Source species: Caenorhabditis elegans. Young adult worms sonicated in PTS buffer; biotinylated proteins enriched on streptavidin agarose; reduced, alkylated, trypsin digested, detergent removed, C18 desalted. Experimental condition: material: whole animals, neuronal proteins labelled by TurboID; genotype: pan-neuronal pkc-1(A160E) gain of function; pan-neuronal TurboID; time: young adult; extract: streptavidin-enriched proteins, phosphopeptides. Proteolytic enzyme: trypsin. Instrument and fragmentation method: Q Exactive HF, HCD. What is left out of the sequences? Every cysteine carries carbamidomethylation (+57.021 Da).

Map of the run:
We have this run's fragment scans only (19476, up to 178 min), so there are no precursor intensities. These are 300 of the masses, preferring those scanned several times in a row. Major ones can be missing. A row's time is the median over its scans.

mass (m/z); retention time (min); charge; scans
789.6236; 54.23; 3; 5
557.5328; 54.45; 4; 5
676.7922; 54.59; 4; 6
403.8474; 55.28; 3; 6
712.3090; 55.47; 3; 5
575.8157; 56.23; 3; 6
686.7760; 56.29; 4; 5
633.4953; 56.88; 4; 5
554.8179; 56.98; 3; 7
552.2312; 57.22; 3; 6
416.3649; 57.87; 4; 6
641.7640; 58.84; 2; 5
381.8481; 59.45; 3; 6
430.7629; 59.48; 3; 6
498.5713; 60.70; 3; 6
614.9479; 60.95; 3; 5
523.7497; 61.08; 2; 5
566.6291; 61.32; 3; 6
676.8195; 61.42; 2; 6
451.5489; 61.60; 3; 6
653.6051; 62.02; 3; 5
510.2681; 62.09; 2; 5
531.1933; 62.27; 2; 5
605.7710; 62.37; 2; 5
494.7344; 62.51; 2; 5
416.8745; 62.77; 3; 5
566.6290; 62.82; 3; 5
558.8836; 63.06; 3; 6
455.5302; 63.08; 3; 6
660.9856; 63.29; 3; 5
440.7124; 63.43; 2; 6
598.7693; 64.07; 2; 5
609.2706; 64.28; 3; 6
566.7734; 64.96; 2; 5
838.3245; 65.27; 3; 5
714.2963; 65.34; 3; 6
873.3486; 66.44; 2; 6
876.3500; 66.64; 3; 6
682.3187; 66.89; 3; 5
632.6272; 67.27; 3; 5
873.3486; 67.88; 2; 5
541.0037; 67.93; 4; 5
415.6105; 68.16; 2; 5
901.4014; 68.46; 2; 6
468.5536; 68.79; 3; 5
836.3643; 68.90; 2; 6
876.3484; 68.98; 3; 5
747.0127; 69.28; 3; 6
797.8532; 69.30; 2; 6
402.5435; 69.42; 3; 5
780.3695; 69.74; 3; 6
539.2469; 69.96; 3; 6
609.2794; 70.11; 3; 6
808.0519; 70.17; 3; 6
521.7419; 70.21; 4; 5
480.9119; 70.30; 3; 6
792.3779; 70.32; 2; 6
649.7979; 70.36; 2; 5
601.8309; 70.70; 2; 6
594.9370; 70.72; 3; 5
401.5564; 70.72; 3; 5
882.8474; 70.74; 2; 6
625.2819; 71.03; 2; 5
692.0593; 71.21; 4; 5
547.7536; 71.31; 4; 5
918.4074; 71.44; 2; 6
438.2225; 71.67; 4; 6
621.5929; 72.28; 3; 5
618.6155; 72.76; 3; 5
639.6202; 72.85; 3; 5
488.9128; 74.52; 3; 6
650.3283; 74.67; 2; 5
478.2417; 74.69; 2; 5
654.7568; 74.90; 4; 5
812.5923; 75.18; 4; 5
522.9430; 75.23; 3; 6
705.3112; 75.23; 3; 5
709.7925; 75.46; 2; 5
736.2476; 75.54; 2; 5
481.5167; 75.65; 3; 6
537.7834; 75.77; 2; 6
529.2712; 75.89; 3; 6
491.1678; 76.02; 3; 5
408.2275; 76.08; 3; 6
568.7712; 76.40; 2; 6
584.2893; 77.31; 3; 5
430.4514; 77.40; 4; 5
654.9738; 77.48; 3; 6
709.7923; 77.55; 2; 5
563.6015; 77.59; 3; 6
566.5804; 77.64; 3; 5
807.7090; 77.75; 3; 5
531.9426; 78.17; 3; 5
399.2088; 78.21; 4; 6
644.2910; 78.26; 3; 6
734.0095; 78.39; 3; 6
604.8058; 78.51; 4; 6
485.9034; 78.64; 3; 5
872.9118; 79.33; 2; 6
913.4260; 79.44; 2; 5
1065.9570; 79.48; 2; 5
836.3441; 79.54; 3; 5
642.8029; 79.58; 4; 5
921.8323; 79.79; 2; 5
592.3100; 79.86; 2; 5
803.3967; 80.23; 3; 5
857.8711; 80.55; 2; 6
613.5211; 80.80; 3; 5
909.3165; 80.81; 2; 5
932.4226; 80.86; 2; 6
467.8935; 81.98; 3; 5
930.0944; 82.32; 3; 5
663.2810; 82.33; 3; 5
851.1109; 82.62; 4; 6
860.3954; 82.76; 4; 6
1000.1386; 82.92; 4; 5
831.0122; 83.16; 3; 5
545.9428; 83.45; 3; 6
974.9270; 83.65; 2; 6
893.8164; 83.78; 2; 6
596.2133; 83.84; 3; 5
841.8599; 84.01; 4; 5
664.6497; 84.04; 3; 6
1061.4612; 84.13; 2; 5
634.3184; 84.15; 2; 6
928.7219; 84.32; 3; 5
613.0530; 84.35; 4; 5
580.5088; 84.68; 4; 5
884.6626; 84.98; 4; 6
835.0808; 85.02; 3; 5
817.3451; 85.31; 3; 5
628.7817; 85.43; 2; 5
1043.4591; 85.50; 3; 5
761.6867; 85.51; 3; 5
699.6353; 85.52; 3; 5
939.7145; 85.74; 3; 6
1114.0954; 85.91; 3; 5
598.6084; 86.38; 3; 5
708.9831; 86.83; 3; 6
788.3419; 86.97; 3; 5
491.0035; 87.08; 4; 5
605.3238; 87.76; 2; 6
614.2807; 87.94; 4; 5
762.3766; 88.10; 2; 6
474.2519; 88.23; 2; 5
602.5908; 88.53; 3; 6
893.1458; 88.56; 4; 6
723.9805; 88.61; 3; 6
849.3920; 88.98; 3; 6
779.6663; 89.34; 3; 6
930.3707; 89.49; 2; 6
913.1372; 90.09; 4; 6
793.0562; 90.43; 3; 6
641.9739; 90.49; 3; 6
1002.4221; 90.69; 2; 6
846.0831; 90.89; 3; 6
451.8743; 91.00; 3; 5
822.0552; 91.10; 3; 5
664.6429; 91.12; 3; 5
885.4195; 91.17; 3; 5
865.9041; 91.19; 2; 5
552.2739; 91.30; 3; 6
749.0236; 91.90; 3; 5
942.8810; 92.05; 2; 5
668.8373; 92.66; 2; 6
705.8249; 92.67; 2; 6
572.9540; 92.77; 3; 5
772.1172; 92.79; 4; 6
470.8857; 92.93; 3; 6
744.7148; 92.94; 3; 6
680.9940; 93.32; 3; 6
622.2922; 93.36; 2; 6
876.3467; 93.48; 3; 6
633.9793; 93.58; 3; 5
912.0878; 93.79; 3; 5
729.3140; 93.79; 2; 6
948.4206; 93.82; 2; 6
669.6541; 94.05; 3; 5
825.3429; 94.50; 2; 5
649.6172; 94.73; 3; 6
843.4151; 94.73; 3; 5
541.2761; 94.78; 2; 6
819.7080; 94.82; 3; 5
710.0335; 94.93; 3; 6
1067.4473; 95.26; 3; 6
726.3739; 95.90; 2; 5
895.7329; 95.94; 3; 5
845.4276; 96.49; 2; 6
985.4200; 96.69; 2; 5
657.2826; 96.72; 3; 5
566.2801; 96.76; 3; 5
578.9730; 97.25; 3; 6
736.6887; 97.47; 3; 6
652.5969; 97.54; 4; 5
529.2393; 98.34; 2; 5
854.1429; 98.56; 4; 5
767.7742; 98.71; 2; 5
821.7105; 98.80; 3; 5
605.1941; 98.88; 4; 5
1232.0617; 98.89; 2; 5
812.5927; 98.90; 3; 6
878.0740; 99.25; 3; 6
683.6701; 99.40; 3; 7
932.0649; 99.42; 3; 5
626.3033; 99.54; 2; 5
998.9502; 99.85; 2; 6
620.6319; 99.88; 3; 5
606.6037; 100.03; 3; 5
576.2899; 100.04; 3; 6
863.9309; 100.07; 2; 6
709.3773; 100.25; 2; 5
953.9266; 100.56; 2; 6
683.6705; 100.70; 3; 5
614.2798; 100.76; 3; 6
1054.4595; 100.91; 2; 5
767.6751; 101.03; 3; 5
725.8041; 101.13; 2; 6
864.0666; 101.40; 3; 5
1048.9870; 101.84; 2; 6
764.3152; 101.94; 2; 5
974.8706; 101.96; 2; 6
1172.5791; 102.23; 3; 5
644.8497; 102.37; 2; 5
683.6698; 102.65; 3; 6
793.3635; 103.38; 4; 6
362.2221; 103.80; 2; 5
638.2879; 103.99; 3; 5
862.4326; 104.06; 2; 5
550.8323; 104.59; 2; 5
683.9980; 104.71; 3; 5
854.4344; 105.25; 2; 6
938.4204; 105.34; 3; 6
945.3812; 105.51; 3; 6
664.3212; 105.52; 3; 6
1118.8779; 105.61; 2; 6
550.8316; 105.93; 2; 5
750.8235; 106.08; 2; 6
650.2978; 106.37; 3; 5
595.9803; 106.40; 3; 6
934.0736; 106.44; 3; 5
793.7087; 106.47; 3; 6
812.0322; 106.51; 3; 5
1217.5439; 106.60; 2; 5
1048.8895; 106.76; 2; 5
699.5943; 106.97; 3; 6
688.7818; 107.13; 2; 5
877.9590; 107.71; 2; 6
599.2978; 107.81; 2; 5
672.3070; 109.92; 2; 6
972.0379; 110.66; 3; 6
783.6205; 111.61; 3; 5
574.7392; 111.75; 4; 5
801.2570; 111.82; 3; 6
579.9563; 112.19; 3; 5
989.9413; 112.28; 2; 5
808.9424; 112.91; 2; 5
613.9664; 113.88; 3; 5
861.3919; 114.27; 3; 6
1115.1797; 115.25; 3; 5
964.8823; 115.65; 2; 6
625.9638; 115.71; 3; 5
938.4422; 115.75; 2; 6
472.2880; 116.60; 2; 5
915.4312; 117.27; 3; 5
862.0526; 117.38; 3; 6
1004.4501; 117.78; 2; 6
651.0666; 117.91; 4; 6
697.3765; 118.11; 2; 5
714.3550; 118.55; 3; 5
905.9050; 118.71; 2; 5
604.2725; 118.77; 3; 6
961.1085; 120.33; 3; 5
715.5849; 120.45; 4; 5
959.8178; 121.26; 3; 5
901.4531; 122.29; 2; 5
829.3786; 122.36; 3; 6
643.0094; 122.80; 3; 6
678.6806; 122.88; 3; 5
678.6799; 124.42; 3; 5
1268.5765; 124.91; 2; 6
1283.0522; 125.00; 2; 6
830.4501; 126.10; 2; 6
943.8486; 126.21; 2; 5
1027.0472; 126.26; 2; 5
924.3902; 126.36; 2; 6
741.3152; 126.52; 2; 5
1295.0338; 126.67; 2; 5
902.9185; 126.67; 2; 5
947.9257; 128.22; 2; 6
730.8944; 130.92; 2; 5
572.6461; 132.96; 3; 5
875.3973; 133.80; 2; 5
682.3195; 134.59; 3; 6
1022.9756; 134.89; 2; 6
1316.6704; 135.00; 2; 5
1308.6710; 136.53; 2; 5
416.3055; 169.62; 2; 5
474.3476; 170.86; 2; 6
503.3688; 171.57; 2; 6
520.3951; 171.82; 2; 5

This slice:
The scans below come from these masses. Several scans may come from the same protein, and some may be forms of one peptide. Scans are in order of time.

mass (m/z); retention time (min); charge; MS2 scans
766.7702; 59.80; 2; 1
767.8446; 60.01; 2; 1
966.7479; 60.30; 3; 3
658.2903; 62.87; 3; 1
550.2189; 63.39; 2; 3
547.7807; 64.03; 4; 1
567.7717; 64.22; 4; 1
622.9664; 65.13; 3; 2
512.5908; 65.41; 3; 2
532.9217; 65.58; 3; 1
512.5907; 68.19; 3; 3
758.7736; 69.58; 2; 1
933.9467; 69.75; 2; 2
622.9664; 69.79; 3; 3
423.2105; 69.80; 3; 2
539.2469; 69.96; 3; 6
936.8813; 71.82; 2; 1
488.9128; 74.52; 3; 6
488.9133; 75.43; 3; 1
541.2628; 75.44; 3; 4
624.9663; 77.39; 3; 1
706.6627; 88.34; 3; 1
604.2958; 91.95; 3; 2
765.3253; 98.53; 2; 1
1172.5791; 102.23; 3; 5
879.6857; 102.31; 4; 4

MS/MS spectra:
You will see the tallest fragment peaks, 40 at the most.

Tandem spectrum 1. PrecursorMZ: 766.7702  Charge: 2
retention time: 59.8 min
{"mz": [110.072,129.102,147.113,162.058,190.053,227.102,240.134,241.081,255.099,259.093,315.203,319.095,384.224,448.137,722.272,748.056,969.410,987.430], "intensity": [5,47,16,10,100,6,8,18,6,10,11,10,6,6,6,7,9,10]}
Peaks accounted for: 190.053 [b1], 129.102 [y1-18], 241.081 [EE-18 internal], 147.113 [y1], 315.203 [y3], 259.093 [EE internal], 162.058 [a1], 987.430 [y9-98], 319.095 [b2], 722.272 [y6-18], 448.137 [b3], 255.099 [b2-64], 384.224 [y4-98]
Peptide: [+42.0106]-M[+15.9949]EEETDEES[+79.9663]PAK
Match probability: 98%
Source protein: Anion exchange protein (abts-1, B3WFV9)

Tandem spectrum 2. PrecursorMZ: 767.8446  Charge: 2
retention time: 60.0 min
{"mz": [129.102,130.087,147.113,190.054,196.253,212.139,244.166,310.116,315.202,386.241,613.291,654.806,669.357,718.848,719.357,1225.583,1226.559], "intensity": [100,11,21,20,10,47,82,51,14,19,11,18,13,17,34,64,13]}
Peaks accounted for: 129.102 [y1-18], 244.166 [y2], 1225.583 [y12], 310.116 [b2], 212.139 [b2-98], 147.113 [y1], 386.241 [y4], 654.806 [y13-98^2], 718.848 [p-98^2], 315.202 [y3], 669.357 [y7], 613.291 [y12^2], 130.087 [y1-17]
Peptide: KT[+79.9663]PEDTNPADAAPK
Match probability: 99%
Source protein: PolyA-specific ribonuclease subunit panl-2 (panl-2, P53015)

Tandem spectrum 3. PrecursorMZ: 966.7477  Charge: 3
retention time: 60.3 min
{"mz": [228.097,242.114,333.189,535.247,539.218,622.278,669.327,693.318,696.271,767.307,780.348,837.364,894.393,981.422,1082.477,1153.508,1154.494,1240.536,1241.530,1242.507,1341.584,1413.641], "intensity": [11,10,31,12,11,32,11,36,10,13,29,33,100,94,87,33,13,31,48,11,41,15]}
Peaks accounted for: 894.393 [y10], 981.422 [y11], 1082.477 [y12], 1241.530 [b15], 1341.584 [y15], 693.318 [y7], 837.364 [y9], 1153.508 [y13], 622.278 [y6], 1240.536 [y14], 333.189 [y3], 780.348 [y8], 767.307 [b9], 535.247 [y5], 669.327 [b9-98], 696.271 [b8]
Peptide: KGSS[+79.9663]AGGAASGTTGASASATSATSGGSASSDASR
Match probability: 45%
Other possibilities: KGS[+79.9663]SAGGAASGTTGASASATSATSGGSASSDASR (40%)
Same sequence; the site is what is uncertain.
Source protein: Twitchin (unc-22, Q23551)

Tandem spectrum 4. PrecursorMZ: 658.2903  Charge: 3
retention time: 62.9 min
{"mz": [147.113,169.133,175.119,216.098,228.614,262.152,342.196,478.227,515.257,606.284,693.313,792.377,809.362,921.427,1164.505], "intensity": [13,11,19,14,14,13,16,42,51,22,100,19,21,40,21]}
Peaks accounted for: 693.313 [y6], 515.257 [b5-98], 478.227 [y4], 921.427 [y8], 606.284 [y5], 809.362 [b7], 1164.505 [y10], 792.377 [y7], 175.119 [y1], 216.098 [SQ internal], 262.152 [y2]
Peptide: SRTST[+79.9663]PVNEEVSQSESR
Match probability: 50%
Other possibilities: SRTS[+79.9663]TPVNEEVSQSESR (25%); S[+79.9663]RTSTPVNEEVSQSESR (15%); SRT[+79.9663]STPVNEEVSQSESR (10%)
Same sequence; the site is what is uncertain.
Source protein: Twitchin (unc-22, Q23551)

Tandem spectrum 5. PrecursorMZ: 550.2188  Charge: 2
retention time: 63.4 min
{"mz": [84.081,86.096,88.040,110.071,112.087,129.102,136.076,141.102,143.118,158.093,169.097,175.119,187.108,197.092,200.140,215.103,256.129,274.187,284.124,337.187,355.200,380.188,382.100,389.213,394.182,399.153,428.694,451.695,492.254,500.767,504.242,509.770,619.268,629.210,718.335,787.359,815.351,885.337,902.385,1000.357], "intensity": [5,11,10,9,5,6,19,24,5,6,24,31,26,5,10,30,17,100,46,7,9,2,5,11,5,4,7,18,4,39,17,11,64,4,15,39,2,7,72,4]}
Peaks accounted for: 274.187 [y2], 902.385 [y8-98], 619.268 [y5], 284.124 [b3-98], 787.359 [y7-98], 175.119 [y1], 215.103 [b2], 187.108 [a2], 451.695 [y8-98^2], 504.242 [y4], 718.335 [y6], 389.213 [y3], 88.040 [D immonium], 885.337 [y7], 158.093 [y1-17], 197.092 [b2-18], 382.100 [b3], 394.182 [y7-98^2], 112.087 [R-17 immonium], 1000.357 [y8]
Peptide: VDS[+79.9663]VDDDVR
Match probability: 99%
Source protein: ANK_REP_REGION domain-containing protein (CELE_T07C4.3, A0A8S4SL88)

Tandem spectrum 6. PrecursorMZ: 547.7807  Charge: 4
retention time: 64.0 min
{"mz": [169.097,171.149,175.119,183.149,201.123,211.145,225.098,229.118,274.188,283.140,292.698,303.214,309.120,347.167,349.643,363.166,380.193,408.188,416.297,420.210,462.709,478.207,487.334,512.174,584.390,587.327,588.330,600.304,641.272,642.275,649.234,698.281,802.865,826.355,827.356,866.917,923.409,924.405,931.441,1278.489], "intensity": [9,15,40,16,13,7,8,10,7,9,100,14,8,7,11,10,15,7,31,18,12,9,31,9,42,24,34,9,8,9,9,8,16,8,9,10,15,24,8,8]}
Peaks accounted for: 292.698 [y5^2], 584.390 [y5], 175.119 [y1], 416.297 [y3], 487.334 [y4], 802.865 [b14^2], 380.193 [EIH internal], 303.214 [y2], 201.123 [VE-28 internal], 229.118 [VE internal], 866.917 [y15^2], 169.097 [PA internal], 931.441 [y16^2], 225.098 [HS internal], 211.145 [b2-17]
Peptide: KVVEEEEIHSHGDDPALKR
Match probability: 90%
Source protein: Anion exchange protein (abts-1, B3WFV9)

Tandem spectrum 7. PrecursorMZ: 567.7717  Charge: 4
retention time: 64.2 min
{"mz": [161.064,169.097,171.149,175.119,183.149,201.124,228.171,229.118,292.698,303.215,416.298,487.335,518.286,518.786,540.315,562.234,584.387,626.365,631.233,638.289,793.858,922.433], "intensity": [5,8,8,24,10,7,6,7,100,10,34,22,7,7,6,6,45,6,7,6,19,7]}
Against scan 6, the neutral mass is about 79.96 Da heavier. Recurring here: that scan's y1, y2, y3, y4, y5 and y5^2.
Peaks accounted for: 292.698 [y5^2], 584.387 [y5], 416.298 [y3], 175.119 [y1], 487.335 [y4], 793.858 [b14-98^2], 303.215 [y2], 169.097 [PA internal], 922.433 [y16-98^2], 229.118 [VE internal], 201.124 [VE-28 internal], 228.171 [b2], 562.234 [b14^3]
Peptide: KVVEEEEIHS[+79.9663]HGDDPALKR
Match probability: 90%
Source protein: Anion exchange protein (abts-1, B3WFV9)

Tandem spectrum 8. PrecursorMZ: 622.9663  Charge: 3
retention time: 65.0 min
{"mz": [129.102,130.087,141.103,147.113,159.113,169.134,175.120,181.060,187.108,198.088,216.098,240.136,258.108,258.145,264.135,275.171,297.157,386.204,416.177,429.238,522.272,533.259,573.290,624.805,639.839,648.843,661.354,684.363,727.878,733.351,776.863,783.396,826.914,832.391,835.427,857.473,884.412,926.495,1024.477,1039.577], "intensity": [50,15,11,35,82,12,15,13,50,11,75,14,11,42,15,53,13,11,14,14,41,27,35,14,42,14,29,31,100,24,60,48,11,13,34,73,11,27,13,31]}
Peaks accounted for: 727.878 [y13-98^2], 159.113 [a2], 216.098 [SQ internal], 857.473 [y7], 776.863 [y13^2], 275.171 [y2], 129.102 [y1-18], 187.108 [b2], 258.145 [y2-17], 147.113 [y1], 835.427 [y15-98^2], 1039.577 [y9-98], 684.363 [y12-98^2], 661.354 [y5], 926.495 [y8-98], 533.259 [y4], 733.351 [y12^2], 130.087 [y1-17], 429.238 [y7^2], 416.177 [QSAE internal], 648.843 [y11-98^2], 1024.477 [y8], 297.157 [b3-18], 198.088 [SQ-18 internal], 258.108 [EQ internal], 386.204 [y3-18], 884.412 [y15^2]
Peptide: VSQSAEQLS[+79.9663]PVKEEQK
Match probability: 99%
Source protein: ANK_REP_REGION domain-containing protein (CELE_T07C4.3, A0A8S4SL88)

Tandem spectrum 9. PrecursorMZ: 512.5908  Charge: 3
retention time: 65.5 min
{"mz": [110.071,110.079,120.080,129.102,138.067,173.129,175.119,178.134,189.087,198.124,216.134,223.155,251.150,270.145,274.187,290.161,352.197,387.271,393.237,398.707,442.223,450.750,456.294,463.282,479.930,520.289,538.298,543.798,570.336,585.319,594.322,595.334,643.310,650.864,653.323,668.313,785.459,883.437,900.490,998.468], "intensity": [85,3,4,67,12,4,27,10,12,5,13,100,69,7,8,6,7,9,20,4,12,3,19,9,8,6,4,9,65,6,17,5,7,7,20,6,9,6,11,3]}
Peaks accounted for: 223.155 [a2], 110.071 [H immonium], 251.150 [b2], 570.336 [y5-98], 175.119 [y1], 653.323 [b6], 393.237 [y7-98^2], 456.294 [y4-98], 594.322 [y11-98^2], 216.134 [SK internal], 442.223 [y7^2], 189.087 [TS internal], 900.490 [y8-98], 785.459 [y7-98], 387.271 [y3], 543.798 [y10-98^2], 274.187 [y2], 479.930 [p-98^3], 650.864 [y12-98^2], 643.310 [y11^2], 352.197 [b3], 668.313 [y5], 883.437 [y7], 520.289 [b5-18], 198.124 [SK-18 internal], 538.298 [b5], 398.707 [y6^2], 450.750 [y8-98^2], 998.468 [y8]
Peptide: HITSVDSKNS[+79.9663]LVR
Match probability: 99%
Source protein: Anion exchange protein (abts-1, B3WFV9)

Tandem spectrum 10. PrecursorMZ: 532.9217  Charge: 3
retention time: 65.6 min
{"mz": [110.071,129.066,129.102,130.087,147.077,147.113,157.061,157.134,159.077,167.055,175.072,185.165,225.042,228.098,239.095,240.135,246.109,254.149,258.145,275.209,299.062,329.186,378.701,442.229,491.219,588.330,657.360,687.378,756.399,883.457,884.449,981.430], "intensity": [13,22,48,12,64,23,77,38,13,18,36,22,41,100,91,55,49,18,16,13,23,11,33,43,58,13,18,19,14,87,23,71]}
Peaks accounted for: 228.098 [b3-18], 883.457 [y8-98], 157.061 [b2-18], 981.430 [y8], 147.077 [a2], 491.219 [y8^2], 240.135 [EK-18 internal], 246.109 [b3], 129.102 [y1-18], 442.229 [y8-98^2], 175.072 [b2], 147.113 [y1], 657.360 [y6-98], 258.145 [EK internal], 275.209 [y2], 159.077 [SA internal], 588.330 [y5], 130.087 [y1-17], 329.186 [y6-98^2]
Peptide: SSALGTVPES[+79.9663]PSEKK
Match probability: 98%
Source protein: PolyA-specific ribonuclease subunit panl-2 (panl-2, P53015)

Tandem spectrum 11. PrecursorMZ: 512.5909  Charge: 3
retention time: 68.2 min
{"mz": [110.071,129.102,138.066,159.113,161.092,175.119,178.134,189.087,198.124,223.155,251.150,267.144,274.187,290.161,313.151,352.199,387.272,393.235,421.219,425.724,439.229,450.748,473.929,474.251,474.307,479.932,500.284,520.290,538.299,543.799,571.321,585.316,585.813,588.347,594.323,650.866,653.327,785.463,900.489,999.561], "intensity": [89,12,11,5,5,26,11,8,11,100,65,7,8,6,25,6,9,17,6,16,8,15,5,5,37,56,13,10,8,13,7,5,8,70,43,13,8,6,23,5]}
The same precursor as scan 9, but 3 min later. A modification may sit on another residue here, which would move the fragments between the two sites. Recurring here: that scan's b2, b3, b5, b6, y1, y2 and y3.
Peaks accounted for: 223.155 [a2], 110.071 [H immonium], 588.347 [y5], 251.150 [b2], 479.932 [p-98^3], 594.323 [y11-98^2], 474.307 [y4], 175.119 [y1], 900.489 [y8-98], 393.235 [y7-98^2], 425.724 [b8-98^2], 450.748 [y8-98^2], 650.866 [y12-98^2], 543.799 [y10-98^2], 500.284 [y9-98^2], 520.290 [b5-18], 387.272 [y3], 189.087 [TS internal], 653.327 [b6], 439.229 [b4], 538.299 [b5], 274.187 [y2], 571.321 [y5-17], 785.463 [y7-98], 352.199 [b3], 421.219 [b4-18], 161.092 [TS-28 internal], 999.561 [y9-98]
Peptide: HITSVDS[+79.9663]KNSLVR
Match probability: 99%
Source protein: Anion exchange protein (abts-1, B3WFV9)

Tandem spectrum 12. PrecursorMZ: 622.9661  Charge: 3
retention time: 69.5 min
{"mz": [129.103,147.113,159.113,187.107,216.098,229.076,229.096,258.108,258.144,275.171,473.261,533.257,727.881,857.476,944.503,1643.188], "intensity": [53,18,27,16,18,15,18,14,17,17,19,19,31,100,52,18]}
Same precursor as scan 8, but 5 min later. A modification may sit on another residue here, which would move the fragments between the two sites. The peaks in common include that scan's b2, y1, y2, y4 and y7.
Peaks accounted for: 857.476 [y7], 129.103 [y1-18], 944.503 [y8], 727.881 [y13-98^2], 159.113 [a2], 533.257 [y4], 147.113 [y1], 216.098 [SQ internal], 258.144 [y2-17], 275.171 [y2], 187.107 [b2], 258.108 [EQ internal]
Peptide: VSQS[+79.9663]AEQLSPVKEEQK
Match probability: 85%
Other possibilities: VSQSAEQLS[+79.9663]PVKEEQK (5%)
Same sequence; the site is what is uncertain.
Source protein: ANK_REP_REGION domain-containing protein (CELE_T07C4.3, A0A8S4SL88)

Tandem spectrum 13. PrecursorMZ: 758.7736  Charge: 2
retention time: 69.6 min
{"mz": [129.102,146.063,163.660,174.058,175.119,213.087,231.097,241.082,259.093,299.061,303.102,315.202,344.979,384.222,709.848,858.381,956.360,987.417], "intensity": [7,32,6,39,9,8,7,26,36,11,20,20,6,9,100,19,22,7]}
Compared with scan 1, this peptide measures about 15.99 Da lighter. Shared peaks include that scan's y3. Moved by the same mass: that scan's b1 to 174.058, b2 to 303.102.
Peaks accounted for: 174.058 [b1], 259.093 [EE internal], 146.063 [a1], 241.082 [EE-18 internal], 956.360 [y8], 315.202 [y3], 303.102 [b2], 858.381 [y8-98], 384.222 [y4-98], 213.087 [ET-18 internal], 231.097 [ET internal], 987.417 [y9-98], 129.102 [y1-18]
Peptide: [+42.0106]-MEEETDEES[+79.9663]PAK
Match probability: 98%
Source protein: Anion exchange protein (abts-1, B3WFV9)

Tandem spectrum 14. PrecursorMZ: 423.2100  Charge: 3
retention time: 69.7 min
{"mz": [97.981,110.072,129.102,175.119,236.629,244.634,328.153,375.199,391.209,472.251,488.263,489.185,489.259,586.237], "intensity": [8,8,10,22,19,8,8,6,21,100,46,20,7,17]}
Peaks accounted for: 472.251 [y4], 488.263 [b5-98], 175.119 [y1], 391.209 [b4-98], 489.185 [b4], 236.629 [y4^2], 586.237 [b5], 244.634 [b5-98^2], 110.072 [H immonium], 375.199 [y3]
Peptide: VHAT[+79.9663]PPLPAER
Match probability: 99%
Source protein: ANK_REP_REGION domain-containing protein (CELE_T07C4.3, A0A8S4SL88)

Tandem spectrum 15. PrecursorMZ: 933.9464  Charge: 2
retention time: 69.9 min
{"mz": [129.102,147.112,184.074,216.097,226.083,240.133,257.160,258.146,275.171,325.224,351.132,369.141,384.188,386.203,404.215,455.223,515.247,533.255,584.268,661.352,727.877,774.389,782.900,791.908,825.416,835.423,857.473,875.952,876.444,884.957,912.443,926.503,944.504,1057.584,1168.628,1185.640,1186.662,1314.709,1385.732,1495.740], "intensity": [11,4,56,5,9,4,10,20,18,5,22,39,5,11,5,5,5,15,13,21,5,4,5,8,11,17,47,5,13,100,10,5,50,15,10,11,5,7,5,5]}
Same neutral mass as scan 8, in a different charge state, but 5 min later. A modification may sit on another residue here, which would move the fragments between the two sites. Recurring here: that scan's y1, y2, y4, y5 and y7.
Peaks accounted for: 884.957 [p-98^2], 944.504 [y8], 857.473 [y7], 661.352 [y5], 258.146 [y2-17], 275.171 [y2], 835.423 [y15-98^2], 533.255 [y4], 1057.584 [y9], 584.268 [b6-98], 386.203 [y3-18], 129.102 [y1-18], 825.416 [b8-98], 1185.640 [y10], 257.160 [y2-18], 1168.628 [y10-17], 912.443 [b9-98], 791.908 [y14-98^2], 1314.709 [y11], 384.188 [b4-98], 515.247 [y4-18], 404.215 [y3], 727.877 [y13-98^2], 455.223 [b5-98], 1385.732 [y12], 216.097 [SQ internal], 325.224 [PVK internal], 926.503 [y8-18], 147.112 [y1]
Peptide: VSQS[+79.9663]AEQLSPVKEEQK
Match probability: 98%
Source protein: ANK_REP_REGION domain-containing protein (CELE_T07C4.3, A0A8S4SL88)

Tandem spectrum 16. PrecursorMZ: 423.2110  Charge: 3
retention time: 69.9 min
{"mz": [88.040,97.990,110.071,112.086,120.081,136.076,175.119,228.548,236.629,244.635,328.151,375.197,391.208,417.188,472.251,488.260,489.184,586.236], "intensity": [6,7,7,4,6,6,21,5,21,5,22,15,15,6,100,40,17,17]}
The same precursor as scan 14 and at about the same time. The peaks in common include that scan's b4, b5, y1, y3, y4 and y4^2.
Peaks accounted for: 472.251 [y4], 488.260 [b5-98], 175.119 [y1], 236.629 [y4^2], 586.236 [b5], 489.184 [b4], 375.197 [y3], 391.208 [b4-98], 110.071 [H immonium], 244.635 [b5-98^2], 112.086 [R-17 immonium]
Peptide: VHAT[+79.9663]PPLPAER
Match probability: 99%
Source protein: ANK_REP_REGION domain-containing protein (CELE_T07C4.3, A0A8S4SL88)

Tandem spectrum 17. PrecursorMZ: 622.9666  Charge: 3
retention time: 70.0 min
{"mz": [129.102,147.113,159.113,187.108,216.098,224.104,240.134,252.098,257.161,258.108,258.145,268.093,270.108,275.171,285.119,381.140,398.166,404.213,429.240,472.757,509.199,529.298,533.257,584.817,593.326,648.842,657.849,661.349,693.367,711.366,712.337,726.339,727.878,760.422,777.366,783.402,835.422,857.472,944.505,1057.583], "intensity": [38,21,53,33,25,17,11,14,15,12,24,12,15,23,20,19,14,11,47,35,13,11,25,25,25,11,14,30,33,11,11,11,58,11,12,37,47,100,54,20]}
The same neutral mass as scan 15, in a different charge state and at about the same time. Recurring here: scan 15's y1, y2, y3, y4, y5, y7, y8 and y9.
Peaks accounted for: 857.472 [y7], 727.878 [y13-98^2], 944.505 [y8], 159.113 [a2], 429.240 [y7^2], 835.422 [y15-98^2], 129.102 [y1-18], 472.757 [y8^2], 693.367 [y12^2], 187.108 [b2], 661.349 [y5], 584.817 [y10-17^2], 533.257 [y4], 216.098 [SQ internal], 593.326 [y10^2], 258.145 [y2-17], 275.171 [y2], 147.113 [y1], 1057.583 [y9], 257.161 [y2-18], 657.849 [y11^2], 258.108 [EQ internal], 404.213 [y3], 648.842 [y11-18^2], 529.298 [y9^2], 711.366 [PVKEEQ internal], 760.422 [y6]
Peptide: VSQS[+79.9663]AEQLSPVKEEQK
Match probability: 98%
Source protein: ANK_REP_REGION domain-containing protein (CELE_T07C4.3, A0A8S4SL88)

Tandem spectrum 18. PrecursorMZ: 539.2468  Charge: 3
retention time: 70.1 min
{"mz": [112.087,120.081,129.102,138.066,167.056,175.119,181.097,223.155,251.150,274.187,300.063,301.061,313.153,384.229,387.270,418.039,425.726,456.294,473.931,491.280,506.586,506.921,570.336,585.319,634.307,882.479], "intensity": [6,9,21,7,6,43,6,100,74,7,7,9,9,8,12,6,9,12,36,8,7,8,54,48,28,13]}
Peaks accounted for: 223.155 [a2], 251.150 [b2], 570.336 [y5-98], 175.119 [y1], 634.307 [y11-98^2], 456.294 [y4-98], 387.270 [y3], 425.726 [b8-98^2], 506.921 [p-98^3 isotope], 274.187 [y2], 506.586 [p-98^3], 112.087 [R-17 immonium]
Peptide: HITSVDS[+79.9663]KNS[+79.9663]LVR
Match probability: 50%
Other possibilities: HITS[+79.9663]VDSKNS[+79.9663]LVR (30%); HIT[+79.9663]SVDSKNS[+79.9663]LVR (20%)
Same sequence; the site is what is uncertain.
Source protein: Anion exchange protein (abts-1, B3WFV9)

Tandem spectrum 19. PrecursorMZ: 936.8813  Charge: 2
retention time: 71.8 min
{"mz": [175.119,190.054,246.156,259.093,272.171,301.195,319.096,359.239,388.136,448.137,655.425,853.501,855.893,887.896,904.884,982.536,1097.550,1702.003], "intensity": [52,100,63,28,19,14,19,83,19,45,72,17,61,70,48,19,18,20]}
Relative to scan 1, the neutral mass is about 340.22 Da heavier. The peaks in common include that scan's b1, b2 and b3. Moved by the same mass: scan 1's y3 to 655.425 (y6 here).
Peaks accounted for: 190.054 [b1], 359.239 [y3], 655.425 [y6], 887.896 [p-98^2], 246.156 [y2], 175.119 [y1], 904.884 [p-64^2], 448.137 [b3], 259.093 [EE internal], 982.536 [y9-98], 388.136 [EEE internal], 319.096 [b2], 1097.550 [y10-98]
Peptide: [+42.0106]-M[+15.9949]EEETDEES[+79.9663]PAKIAR
Match probability: 99%
Source protein: Anion exchange protein (abts-1, B3WFV9)

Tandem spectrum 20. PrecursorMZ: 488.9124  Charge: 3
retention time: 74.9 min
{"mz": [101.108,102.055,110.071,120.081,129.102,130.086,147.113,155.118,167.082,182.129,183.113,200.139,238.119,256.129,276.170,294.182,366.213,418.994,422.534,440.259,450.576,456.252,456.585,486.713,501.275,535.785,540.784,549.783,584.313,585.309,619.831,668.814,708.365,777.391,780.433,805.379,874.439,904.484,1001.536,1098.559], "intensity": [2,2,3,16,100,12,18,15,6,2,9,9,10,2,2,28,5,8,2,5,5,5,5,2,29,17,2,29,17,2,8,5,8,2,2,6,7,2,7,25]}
Peaks accounted for: 129.102 [y1-18], 501.275 [y8^2], 294.182 [y2], 147.113 [y1], 535.785 [y9-98^2], 584.313 [y10-98^2], 120.081 [F immonium], 130.086 [y1-17], 200.139 [b2], 183.113 [b2-17], 619.831 [y11-98^2], 708.365 [PPRVEE internal], 1001.536 [y8], 366.213 [b4-98], 456.585 [p-98^3 isotope], 456.252 [p-98^3], 668.814 [y11^2], 182.129 [b2-18], 102.055 [E immonium], 276.170 [y2-18], 101.108 [a1], 904.484 [y7], 422.534 [y10^3]
Peptide: KAPS[+79.9663]PPRVEEFK
Match probability: 98%
Source protein: Twitchin (unc-22, Q23551)

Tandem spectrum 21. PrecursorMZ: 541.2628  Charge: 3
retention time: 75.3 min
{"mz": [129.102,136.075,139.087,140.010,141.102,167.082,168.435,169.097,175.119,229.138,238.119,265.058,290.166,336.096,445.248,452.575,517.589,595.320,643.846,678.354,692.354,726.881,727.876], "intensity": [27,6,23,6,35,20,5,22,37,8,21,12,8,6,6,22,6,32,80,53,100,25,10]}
Peaks accounted for: 643.846 [y10^2], 678.354 [y11-98^2], 175.119 [y1], 141.102 [a2], 595.320 [y9^2], 726.881 [y12-98^2], 169.097 [b2], 238.119 [b3-98], 265.058 [PS[+79.9663] internal], 290.166 [y4^2], 336.096 [b3]
Peptide: APS[+79.9663]PPRVEEFKER
Match probability: 99%
Source protein: Twitchin (unc-22, Q23551)

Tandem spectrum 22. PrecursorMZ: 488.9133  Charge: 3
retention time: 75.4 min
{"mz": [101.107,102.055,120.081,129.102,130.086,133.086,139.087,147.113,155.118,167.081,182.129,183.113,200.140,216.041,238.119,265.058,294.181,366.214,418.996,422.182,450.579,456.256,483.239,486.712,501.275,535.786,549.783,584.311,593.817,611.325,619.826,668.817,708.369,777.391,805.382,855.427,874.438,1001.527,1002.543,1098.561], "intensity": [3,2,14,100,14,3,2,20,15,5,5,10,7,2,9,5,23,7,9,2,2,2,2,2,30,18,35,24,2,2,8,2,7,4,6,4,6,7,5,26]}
Same precursor as scan 20. The peaks in common include scan 20's b2, y1, y2, y8^2 and y11^2.
Peaks accounted for: 129.102 [y1-18], 501.275 [y8^2], 584.311 [y10-98^2], 294.181 [y2], 147.113 [y1], 535.786 [y9-98^2], 120.081 [F immonium], 130.086 [y1-17], 183.113 [b2-17], 619.826 [y11-98^2], 366.214 [b4-98], 708.369 [PPRVEE internal], 200.140 [b2], 265.058 [PS[+79.9663] internal], 182.129 [b2-18], 101.107 [a1], 483.239 [p-17^3], 456.256 [p-98^3], 102.055 [E immonium], 668.817 [y11^2]
Peptide: KAPS[+79.9663]PPRVEEFK
Match probability: 99%
Source protein: Twitchin (unc-22, Q23551)

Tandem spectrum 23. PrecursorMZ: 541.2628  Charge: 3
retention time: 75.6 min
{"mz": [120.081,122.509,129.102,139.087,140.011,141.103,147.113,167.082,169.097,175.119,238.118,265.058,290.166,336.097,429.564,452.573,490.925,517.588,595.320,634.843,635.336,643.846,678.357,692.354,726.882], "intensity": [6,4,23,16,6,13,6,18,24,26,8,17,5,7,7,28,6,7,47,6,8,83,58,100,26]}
The same precursor as scan 21 and at about the same time. The peaks in common include that scan's b2, b3, y1, y4^2, y9^2 and y10^2.
Peaks accounted for: 643.846 [y10^2], 678.357 [y11-98^2], 595.320 [y9^2], 726.882 [y12-98^2], 175.119 [y1], 169.097 [b2], 265.058 [PS[+79.9663] internal], 141.103 [a2], 238.118 [b3-98], 635.336 [y10-17^2], 429.564 [y10^3], 336.097 [b3], 634.843 [y10-18^2], 120.081 [F immonium], 290.166 [y4^2]
Peptide: APS[+79.9663]PPRVEEFKER
Match probability: 99%
Source protein: Twitchin (unc-22, Q23551)

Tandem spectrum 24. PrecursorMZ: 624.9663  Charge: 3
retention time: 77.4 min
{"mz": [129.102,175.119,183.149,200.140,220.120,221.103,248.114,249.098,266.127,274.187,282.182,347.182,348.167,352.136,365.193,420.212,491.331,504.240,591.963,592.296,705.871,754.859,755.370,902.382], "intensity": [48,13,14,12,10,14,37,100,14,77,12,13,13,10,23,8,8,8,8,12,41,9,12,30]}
Relative to scan 5, this peptide measures about 773.45 Da heavier. The peaks in common include that scan's y1, y2 and y4.
Peaks accounted for: 249.098 [b2-17], 274.187 [y2], 705.871 [y13-98^2], 248.114 [b2-18], 902.382 [y8-98], 365.193 [b3], 266.127 [b2], 175.119 [y1], 348.167 [b3-17], 347.182 [b3-18], 200.140 [AK internal], 282.182 [PIA internal], 754.859 [y13^2], 504.240 [y4]
Peptide: QHVPIAKVDS[+79.9663]VDDDVR
Match probability: 90%
Source protein: ANK_REP_REGION domain-containing protein (CELE_T07C4.3, A0A8S4SL88)

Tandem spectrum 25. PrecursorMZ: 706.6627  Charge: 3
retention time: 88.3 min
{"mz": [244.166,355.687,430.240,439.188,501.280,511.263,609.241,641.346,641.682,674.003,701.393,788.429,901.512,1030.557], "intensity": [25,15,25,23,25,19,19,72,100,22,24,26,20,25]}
Peaks accounted for: 788.429 [y8], 501.280 [y5], 430.240 [y4], 1030.557 [y10], 701.393 [y7], 439.188 [b7-98^2], 674.003 [p-98^3], 901.512 [y9], 609.241 [b9^2], 355.687 [b6-98^2]
Peptide: ARRES[+79.9663]QS[+79.9663]IELSSLAPGTR
Match probability: 90%
Source protein: Anion exchange protein (abts-1, B3WFV9)

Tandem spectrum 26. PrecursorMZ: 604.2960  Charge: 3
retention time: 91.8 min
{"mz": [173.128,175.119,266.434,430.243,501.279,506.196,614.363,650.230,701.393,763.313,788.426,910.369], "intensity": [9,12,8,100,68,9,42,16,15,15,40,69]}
Against scan 25, the neutral mass is about 307.10 Da lighter. The peaks in common include that scan's y4, y5, y7 and y8.
Peaks accounted for: 430.243 [y4], 910.369 [b7], 501.279 [y5], 614.363 [y6], 788.426 [y8], 650.230 [b5-18], 763.313 [b6-18], 701.393 [y7], 175.119 [y1]
Peptide: RES[+79.9663]QSIELSSLAPGTR
Match probability: 80%
Other possibilities: RESQS[+79.9663]IELSSLAPGTR (10%)
Same sequence; the site is what is uncertain.
Source protein: Anion exchange protein (abts-1, B3WFV9)

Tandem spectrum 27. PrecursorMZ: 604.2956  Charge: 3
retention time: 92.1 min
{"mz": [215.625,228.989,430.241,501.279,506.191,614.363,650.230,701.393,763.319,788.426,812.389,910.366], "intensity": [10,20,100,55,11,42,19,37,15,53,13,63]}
Relative to scan 25, the neutral mass is about 307.10 Da lighter. Recurring here: scan 25's y4, y5, y7 and y8.
Peaks accounted for: 430.241 [y4], 910.366 [b7], 501.279 [y5], 788.426 [y8], 614.363 [y6], 701.393 [y7], 650.230 [b5-18], 763.319 [b6-18], 812.389 [b7-98], 215.625 [y4^2]
Peptide: RES[+79.9663]QSIELSSLAPGTR
Match probability: 70%
Other possibilities: RESQS[+79.9663]IELSSLAPGTR (20%)
Same sequence; the site is what is uncertain.
Source protein: Anion exchange protein (abts-1, B3WFV9)

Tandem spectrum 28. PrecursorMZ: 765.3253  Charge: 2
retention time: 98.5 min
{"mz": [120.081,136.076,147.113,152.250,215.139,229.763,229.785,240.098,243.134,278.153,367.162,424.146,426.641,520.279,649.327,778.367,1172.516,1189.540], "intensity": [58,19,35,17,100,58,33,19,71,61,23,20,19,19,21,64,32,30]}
Peaks accounted for: 215.139 [a2], 243.134 [b2], 778.367 [y6], 278.153 [y2], 147.113 [y1], 1189.540 [y10-98], 649.327 [y5], 520.279 [y4]
Peptide: IEQS[+79.9663]DVEEELMK
Match probability: 99%
Source protein: Twitchin (unc-22, Q23551)

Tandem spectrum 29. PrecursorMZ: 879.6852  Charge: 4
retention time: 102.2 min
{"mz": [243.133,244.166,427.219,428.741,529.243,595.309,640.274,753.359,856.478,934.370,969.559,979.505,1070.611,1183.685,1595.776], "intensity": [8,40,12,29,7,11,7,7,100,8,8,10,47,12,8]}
Peaks accounted for: 856.478 [y8], 1070.611 [y10], 244.166 [y2], 428.741 [y8^2], 427.219 [PTVE internal], 1183.685 [y11], 979.505 [b9], 243.133 [b2], 969.559 [y9], 1595.776 [b16]
Peptide: IEEKPEGPVTSQTAGAPS[+79.9663]GSSNQLTLPTVESVPK
Match probability: 15%
Other possibilities: IEEKPEGPVTSQTAGAPSGSS[+79.9663]NQLTLPTVESVPK (15%); IEEKPEGPVTSQTAGAPSGS[+79.9663]SNQLTLPTVESVPK (15%); IEEKPEGPVTS[+79.9663]QTAGAPSGSSNQLTLPTVESVPK (5%)
Same sequence; the site is what is uncertain.
Source protein: Anion exchange protein (abts-1, B3WFV9), if the peptide is right

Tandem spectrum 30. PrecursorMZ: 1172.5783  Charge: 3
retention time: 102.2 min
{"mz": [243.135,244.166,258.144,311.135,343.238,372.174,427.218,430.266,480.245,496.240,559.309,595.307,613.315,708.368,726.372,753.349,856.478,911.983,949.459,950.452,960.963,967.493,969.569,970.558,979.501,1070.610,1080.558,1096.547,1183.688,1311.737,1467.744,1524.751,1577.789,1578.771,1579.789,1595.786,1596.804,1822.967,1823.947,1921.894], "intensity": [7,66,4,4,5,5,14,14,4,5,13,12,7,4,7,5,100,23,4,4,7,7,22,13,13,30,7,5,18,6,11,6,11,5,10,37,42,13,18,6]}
Peaks accounted for: 856.478 [y8], 244.166 [y2], 1595.786 [b16], 1070.610 [y10], 911.983 [y18-98^2], 969.569 [y9], 1183.688 [y11], 427.218 [PTVE internal], 430.266 [y4], 559.309 [y5], 979.501 [b9], 1822.967 [y18-98], 1577.789 [b16-18], 1467.744 [b14], 960.963 [y18^2], 726.372 [b6], 243.135 [b2], 1080.558 [b10], 1524.751 [b15], 1311.737 [y12], 372.174 [b3], 1578.771 [b16-17], 343.238 [y3], 480.245 [PEGPV internal], 258.144 [EK internal], 708.368 [b6-18]
Peptide: IEEKPEGPVTSQTAGAPSGS[+79.9663]SNQLTLPTVESVPK
Match probability: 45%
Other possibilities: IEEKPEGPVTSQTAGAPSGSS[+79.9663]NQLTLPTVESVPK (40%); IEEKPEGPVTSQTAGAPS[+79.9663]GSSNQLTLPTVESVPK (15%)
Same sequence; the site is what is uncertain.
Source protein: Anion exchange protein (abts-1, B3WFV9)

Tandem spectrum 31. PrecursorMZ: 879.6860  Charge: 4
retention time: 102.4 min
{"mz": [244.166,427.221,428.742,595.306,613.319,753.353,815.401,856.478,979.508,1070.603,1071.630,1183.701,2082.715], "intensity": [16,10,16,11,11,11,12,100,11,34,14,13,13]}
Peaks accounted for: 856.478 [y8], 1070.603 [y10], 244.166 [y2], 428.742 [y8^2], 1183.701 [y11], 613.319 [PTVESV internal], 979.508 [b9], 427.221 [PTVE internal]
Peptide: IEEKPEGPVTS[+79.9663]QTAGAPSGSSNQLTLPTVESVPK
Match probability: 15%
Other possibilities: IEEKPEGPVTSQTAGAPS[+79.9663]GSSNQLTLPTVESVPK (10%); IEEKPEGPVTSQTAGAPSGSS[+79.9663]NQLTLPTVESVPK (10%); IEEKPEGPVTSQTAGAPSGS[+79.9663]SNQLTLPTVESVPK (10%)
Same sequence; the site is what is uncertain.
Source protein: Anion exchange protein (abts-1, B3WFV9), if the peptide is right

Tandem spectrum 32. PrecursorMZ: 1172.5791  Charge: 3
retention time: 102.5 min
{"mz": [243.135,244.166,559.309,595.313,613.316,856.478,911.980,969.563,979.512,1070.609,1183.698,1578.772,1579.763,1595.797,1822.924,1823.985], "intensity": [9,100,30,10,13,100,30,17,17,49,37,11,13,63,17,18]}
Peaks accounted for: 244.166 [y2], 856.478 [y8], 1595.797 [b16], 1070.609 [y10], 1183.698 [y11], 911.980 [y18-98^2], 559.309 [y5], 979.512 [b9], 969.563 [y9], 613.316 [PTVESV internal], 1579.763 [b16-17 isotope], 1578.772 [b16-17], 243.135 [b2]
Peptide: IEEKPEGPVTSQTAGAPSGSS[+79.9663]NQLTLPTVESVPK
Match probability: 35%
Other possibilities: IEEKPEGPVTSQTAGAPSGS[+79.9663]SNQLTLPTVESVPK (35%); IEEKPEGPVTSQTAGAPS[+79.9663]GSSNQLTLPTVESVPK (25%)
Same sequence; the site is what is uncertain.
Source protein: Anion exchange protein (abts-1, B3WFV9)

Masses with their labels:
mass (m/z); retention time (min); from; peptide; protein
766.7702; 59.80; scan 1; [+42.0106]-M[+15.9949]EEETDEES[+79.9663]PAK; abts-1
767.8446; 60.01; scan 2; KT[+79.9663]PEDTNPADAAPK; panl-2
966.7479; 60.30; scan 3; KGSS[+79.9663]AGGAASGTTGASASATSATSGGSASSDASR (site uncertain); unc-22
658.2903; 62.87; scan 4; SRTST[+79.9663]PVNEEVSQSESR (site uncertain); unc-22
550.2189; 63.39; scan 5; VDS[+79.9663]VDDDVR; ANK_REP_REGION domain-containing protein (A0A8S4SL88)
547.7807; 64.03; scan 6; KVVEEEEIHSHGDDPALKR; abts-1
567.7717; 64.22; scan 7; KVVEEEEIHS[+79.9663]HGDDPALKR; abts-1
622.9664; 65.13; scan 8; VSQSAEQLS[+79.9663]PVKEEQK; ANK_REP_REGION domain-containing protein (A0A8S4SL88)
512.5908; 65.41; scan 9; HITSVDSKNS[+79.9663]LVR; abts-1
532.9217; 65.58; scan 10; SSALGTVPES[+79.9663]PSEKK; panl-2
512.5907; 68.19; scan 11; HITSVDS[+79.9663]KNSLVR; abts-1
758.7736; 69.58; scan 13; [+42.0106]-MEEETDEES[+79.9663]PAK; abts-1
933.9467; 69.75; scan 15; VSQS[+79.9663]AEQLSPVKEEQK; ANK_REP_REGION domain-containing protein (A0A8S4SL88)
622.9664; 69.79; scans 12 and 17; VSQS[+79.9663]AEQLSPVKEEQK; ANK_REP_REGION domain-containing protein (A0A8S4SL88)
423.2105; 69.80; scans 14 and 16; VHAT[+79.9663]PPLPAER; ANK_REP_REGION domain-containing protein (A0A8S4SL88)
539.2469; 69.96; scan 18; HITSVDS[+79.9663]KNS[+79.9663]LVR (site uncertain); abts-1
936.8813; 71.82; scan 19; [+42.0106]-M[+15.9949]EEETDEES[+79.9663]PAKIAR; abts-1
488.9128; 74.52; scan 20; KAPS[+79.9663]PPRVEEFK; unc-22
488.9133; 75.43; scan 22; KAPS[+79.9663]PPRVEEFK; unc-22
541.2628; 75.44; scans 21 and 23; APS[+79.9663]PPRVEEFKER; unc-22
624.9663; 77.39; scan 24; QHVPIAKVDS[+79.9663]VDDDVR; ANK_REP_REGION domain-containing protein (A0A8S4SL88)
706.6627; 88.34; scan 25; ARRES[+79.9663]QS[+79.9663]IELSSLAPGTR; abts-1
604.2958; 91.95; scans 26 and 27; RES[+79.9663]QSIELSSLAPGTR (site uncertain); abts-1
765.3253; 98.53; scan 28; IEQS[+79.9663]DVEEELMK; unc-22
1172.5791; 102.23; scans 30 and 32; IEEKPEGPVTSQTAGAPSGS[+79.9663]SNQLTLPTVESVPK (site uncertain); abts-1
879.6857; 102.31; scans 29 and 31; IEEKPEGPVTSQTAGAPS[+79.9663]GSSNQLTLPTVESVPK (only a guess); abts-1, if the peptide is right

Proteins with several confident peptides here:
- Scans 1, 6, 7, 9, 11, 13, 18, 19, 25, 26, 27, 30 and 32: 7 peptides of Anion exchange protein (abts-1, B3WFV9). These scans cover residues 1-15, 54-71, 280-313, 475-493 and 1138-1150 of its 1215 residues. Scans 29 and 31 may belong here too.
- Scans 2 and 10: 2 peptides of PolyA-specific ribonuclease subunit panl-2 (panl-2, P53015). These scans cover residues 706-720 and 1116-1129 of its 1131 residues.
- Scans 3, 4, 20, 21, 22, 23 and 28: 5 peptides of Twitchin (unc-22, Q23551). These scans cover residues 265-281, 338-371, 467-478 and 6691-6704 of its 7158 residues.
- Scans 5, 8, 12, 14, 15, 16, 17 and 24: 4 peptides of ANK_REP_REGION domain-containing protein (CELE_T07C4.3, A0A8S4SL88). These scans cover residues 318-328, 548-563 and 596-611 of its 651 residues.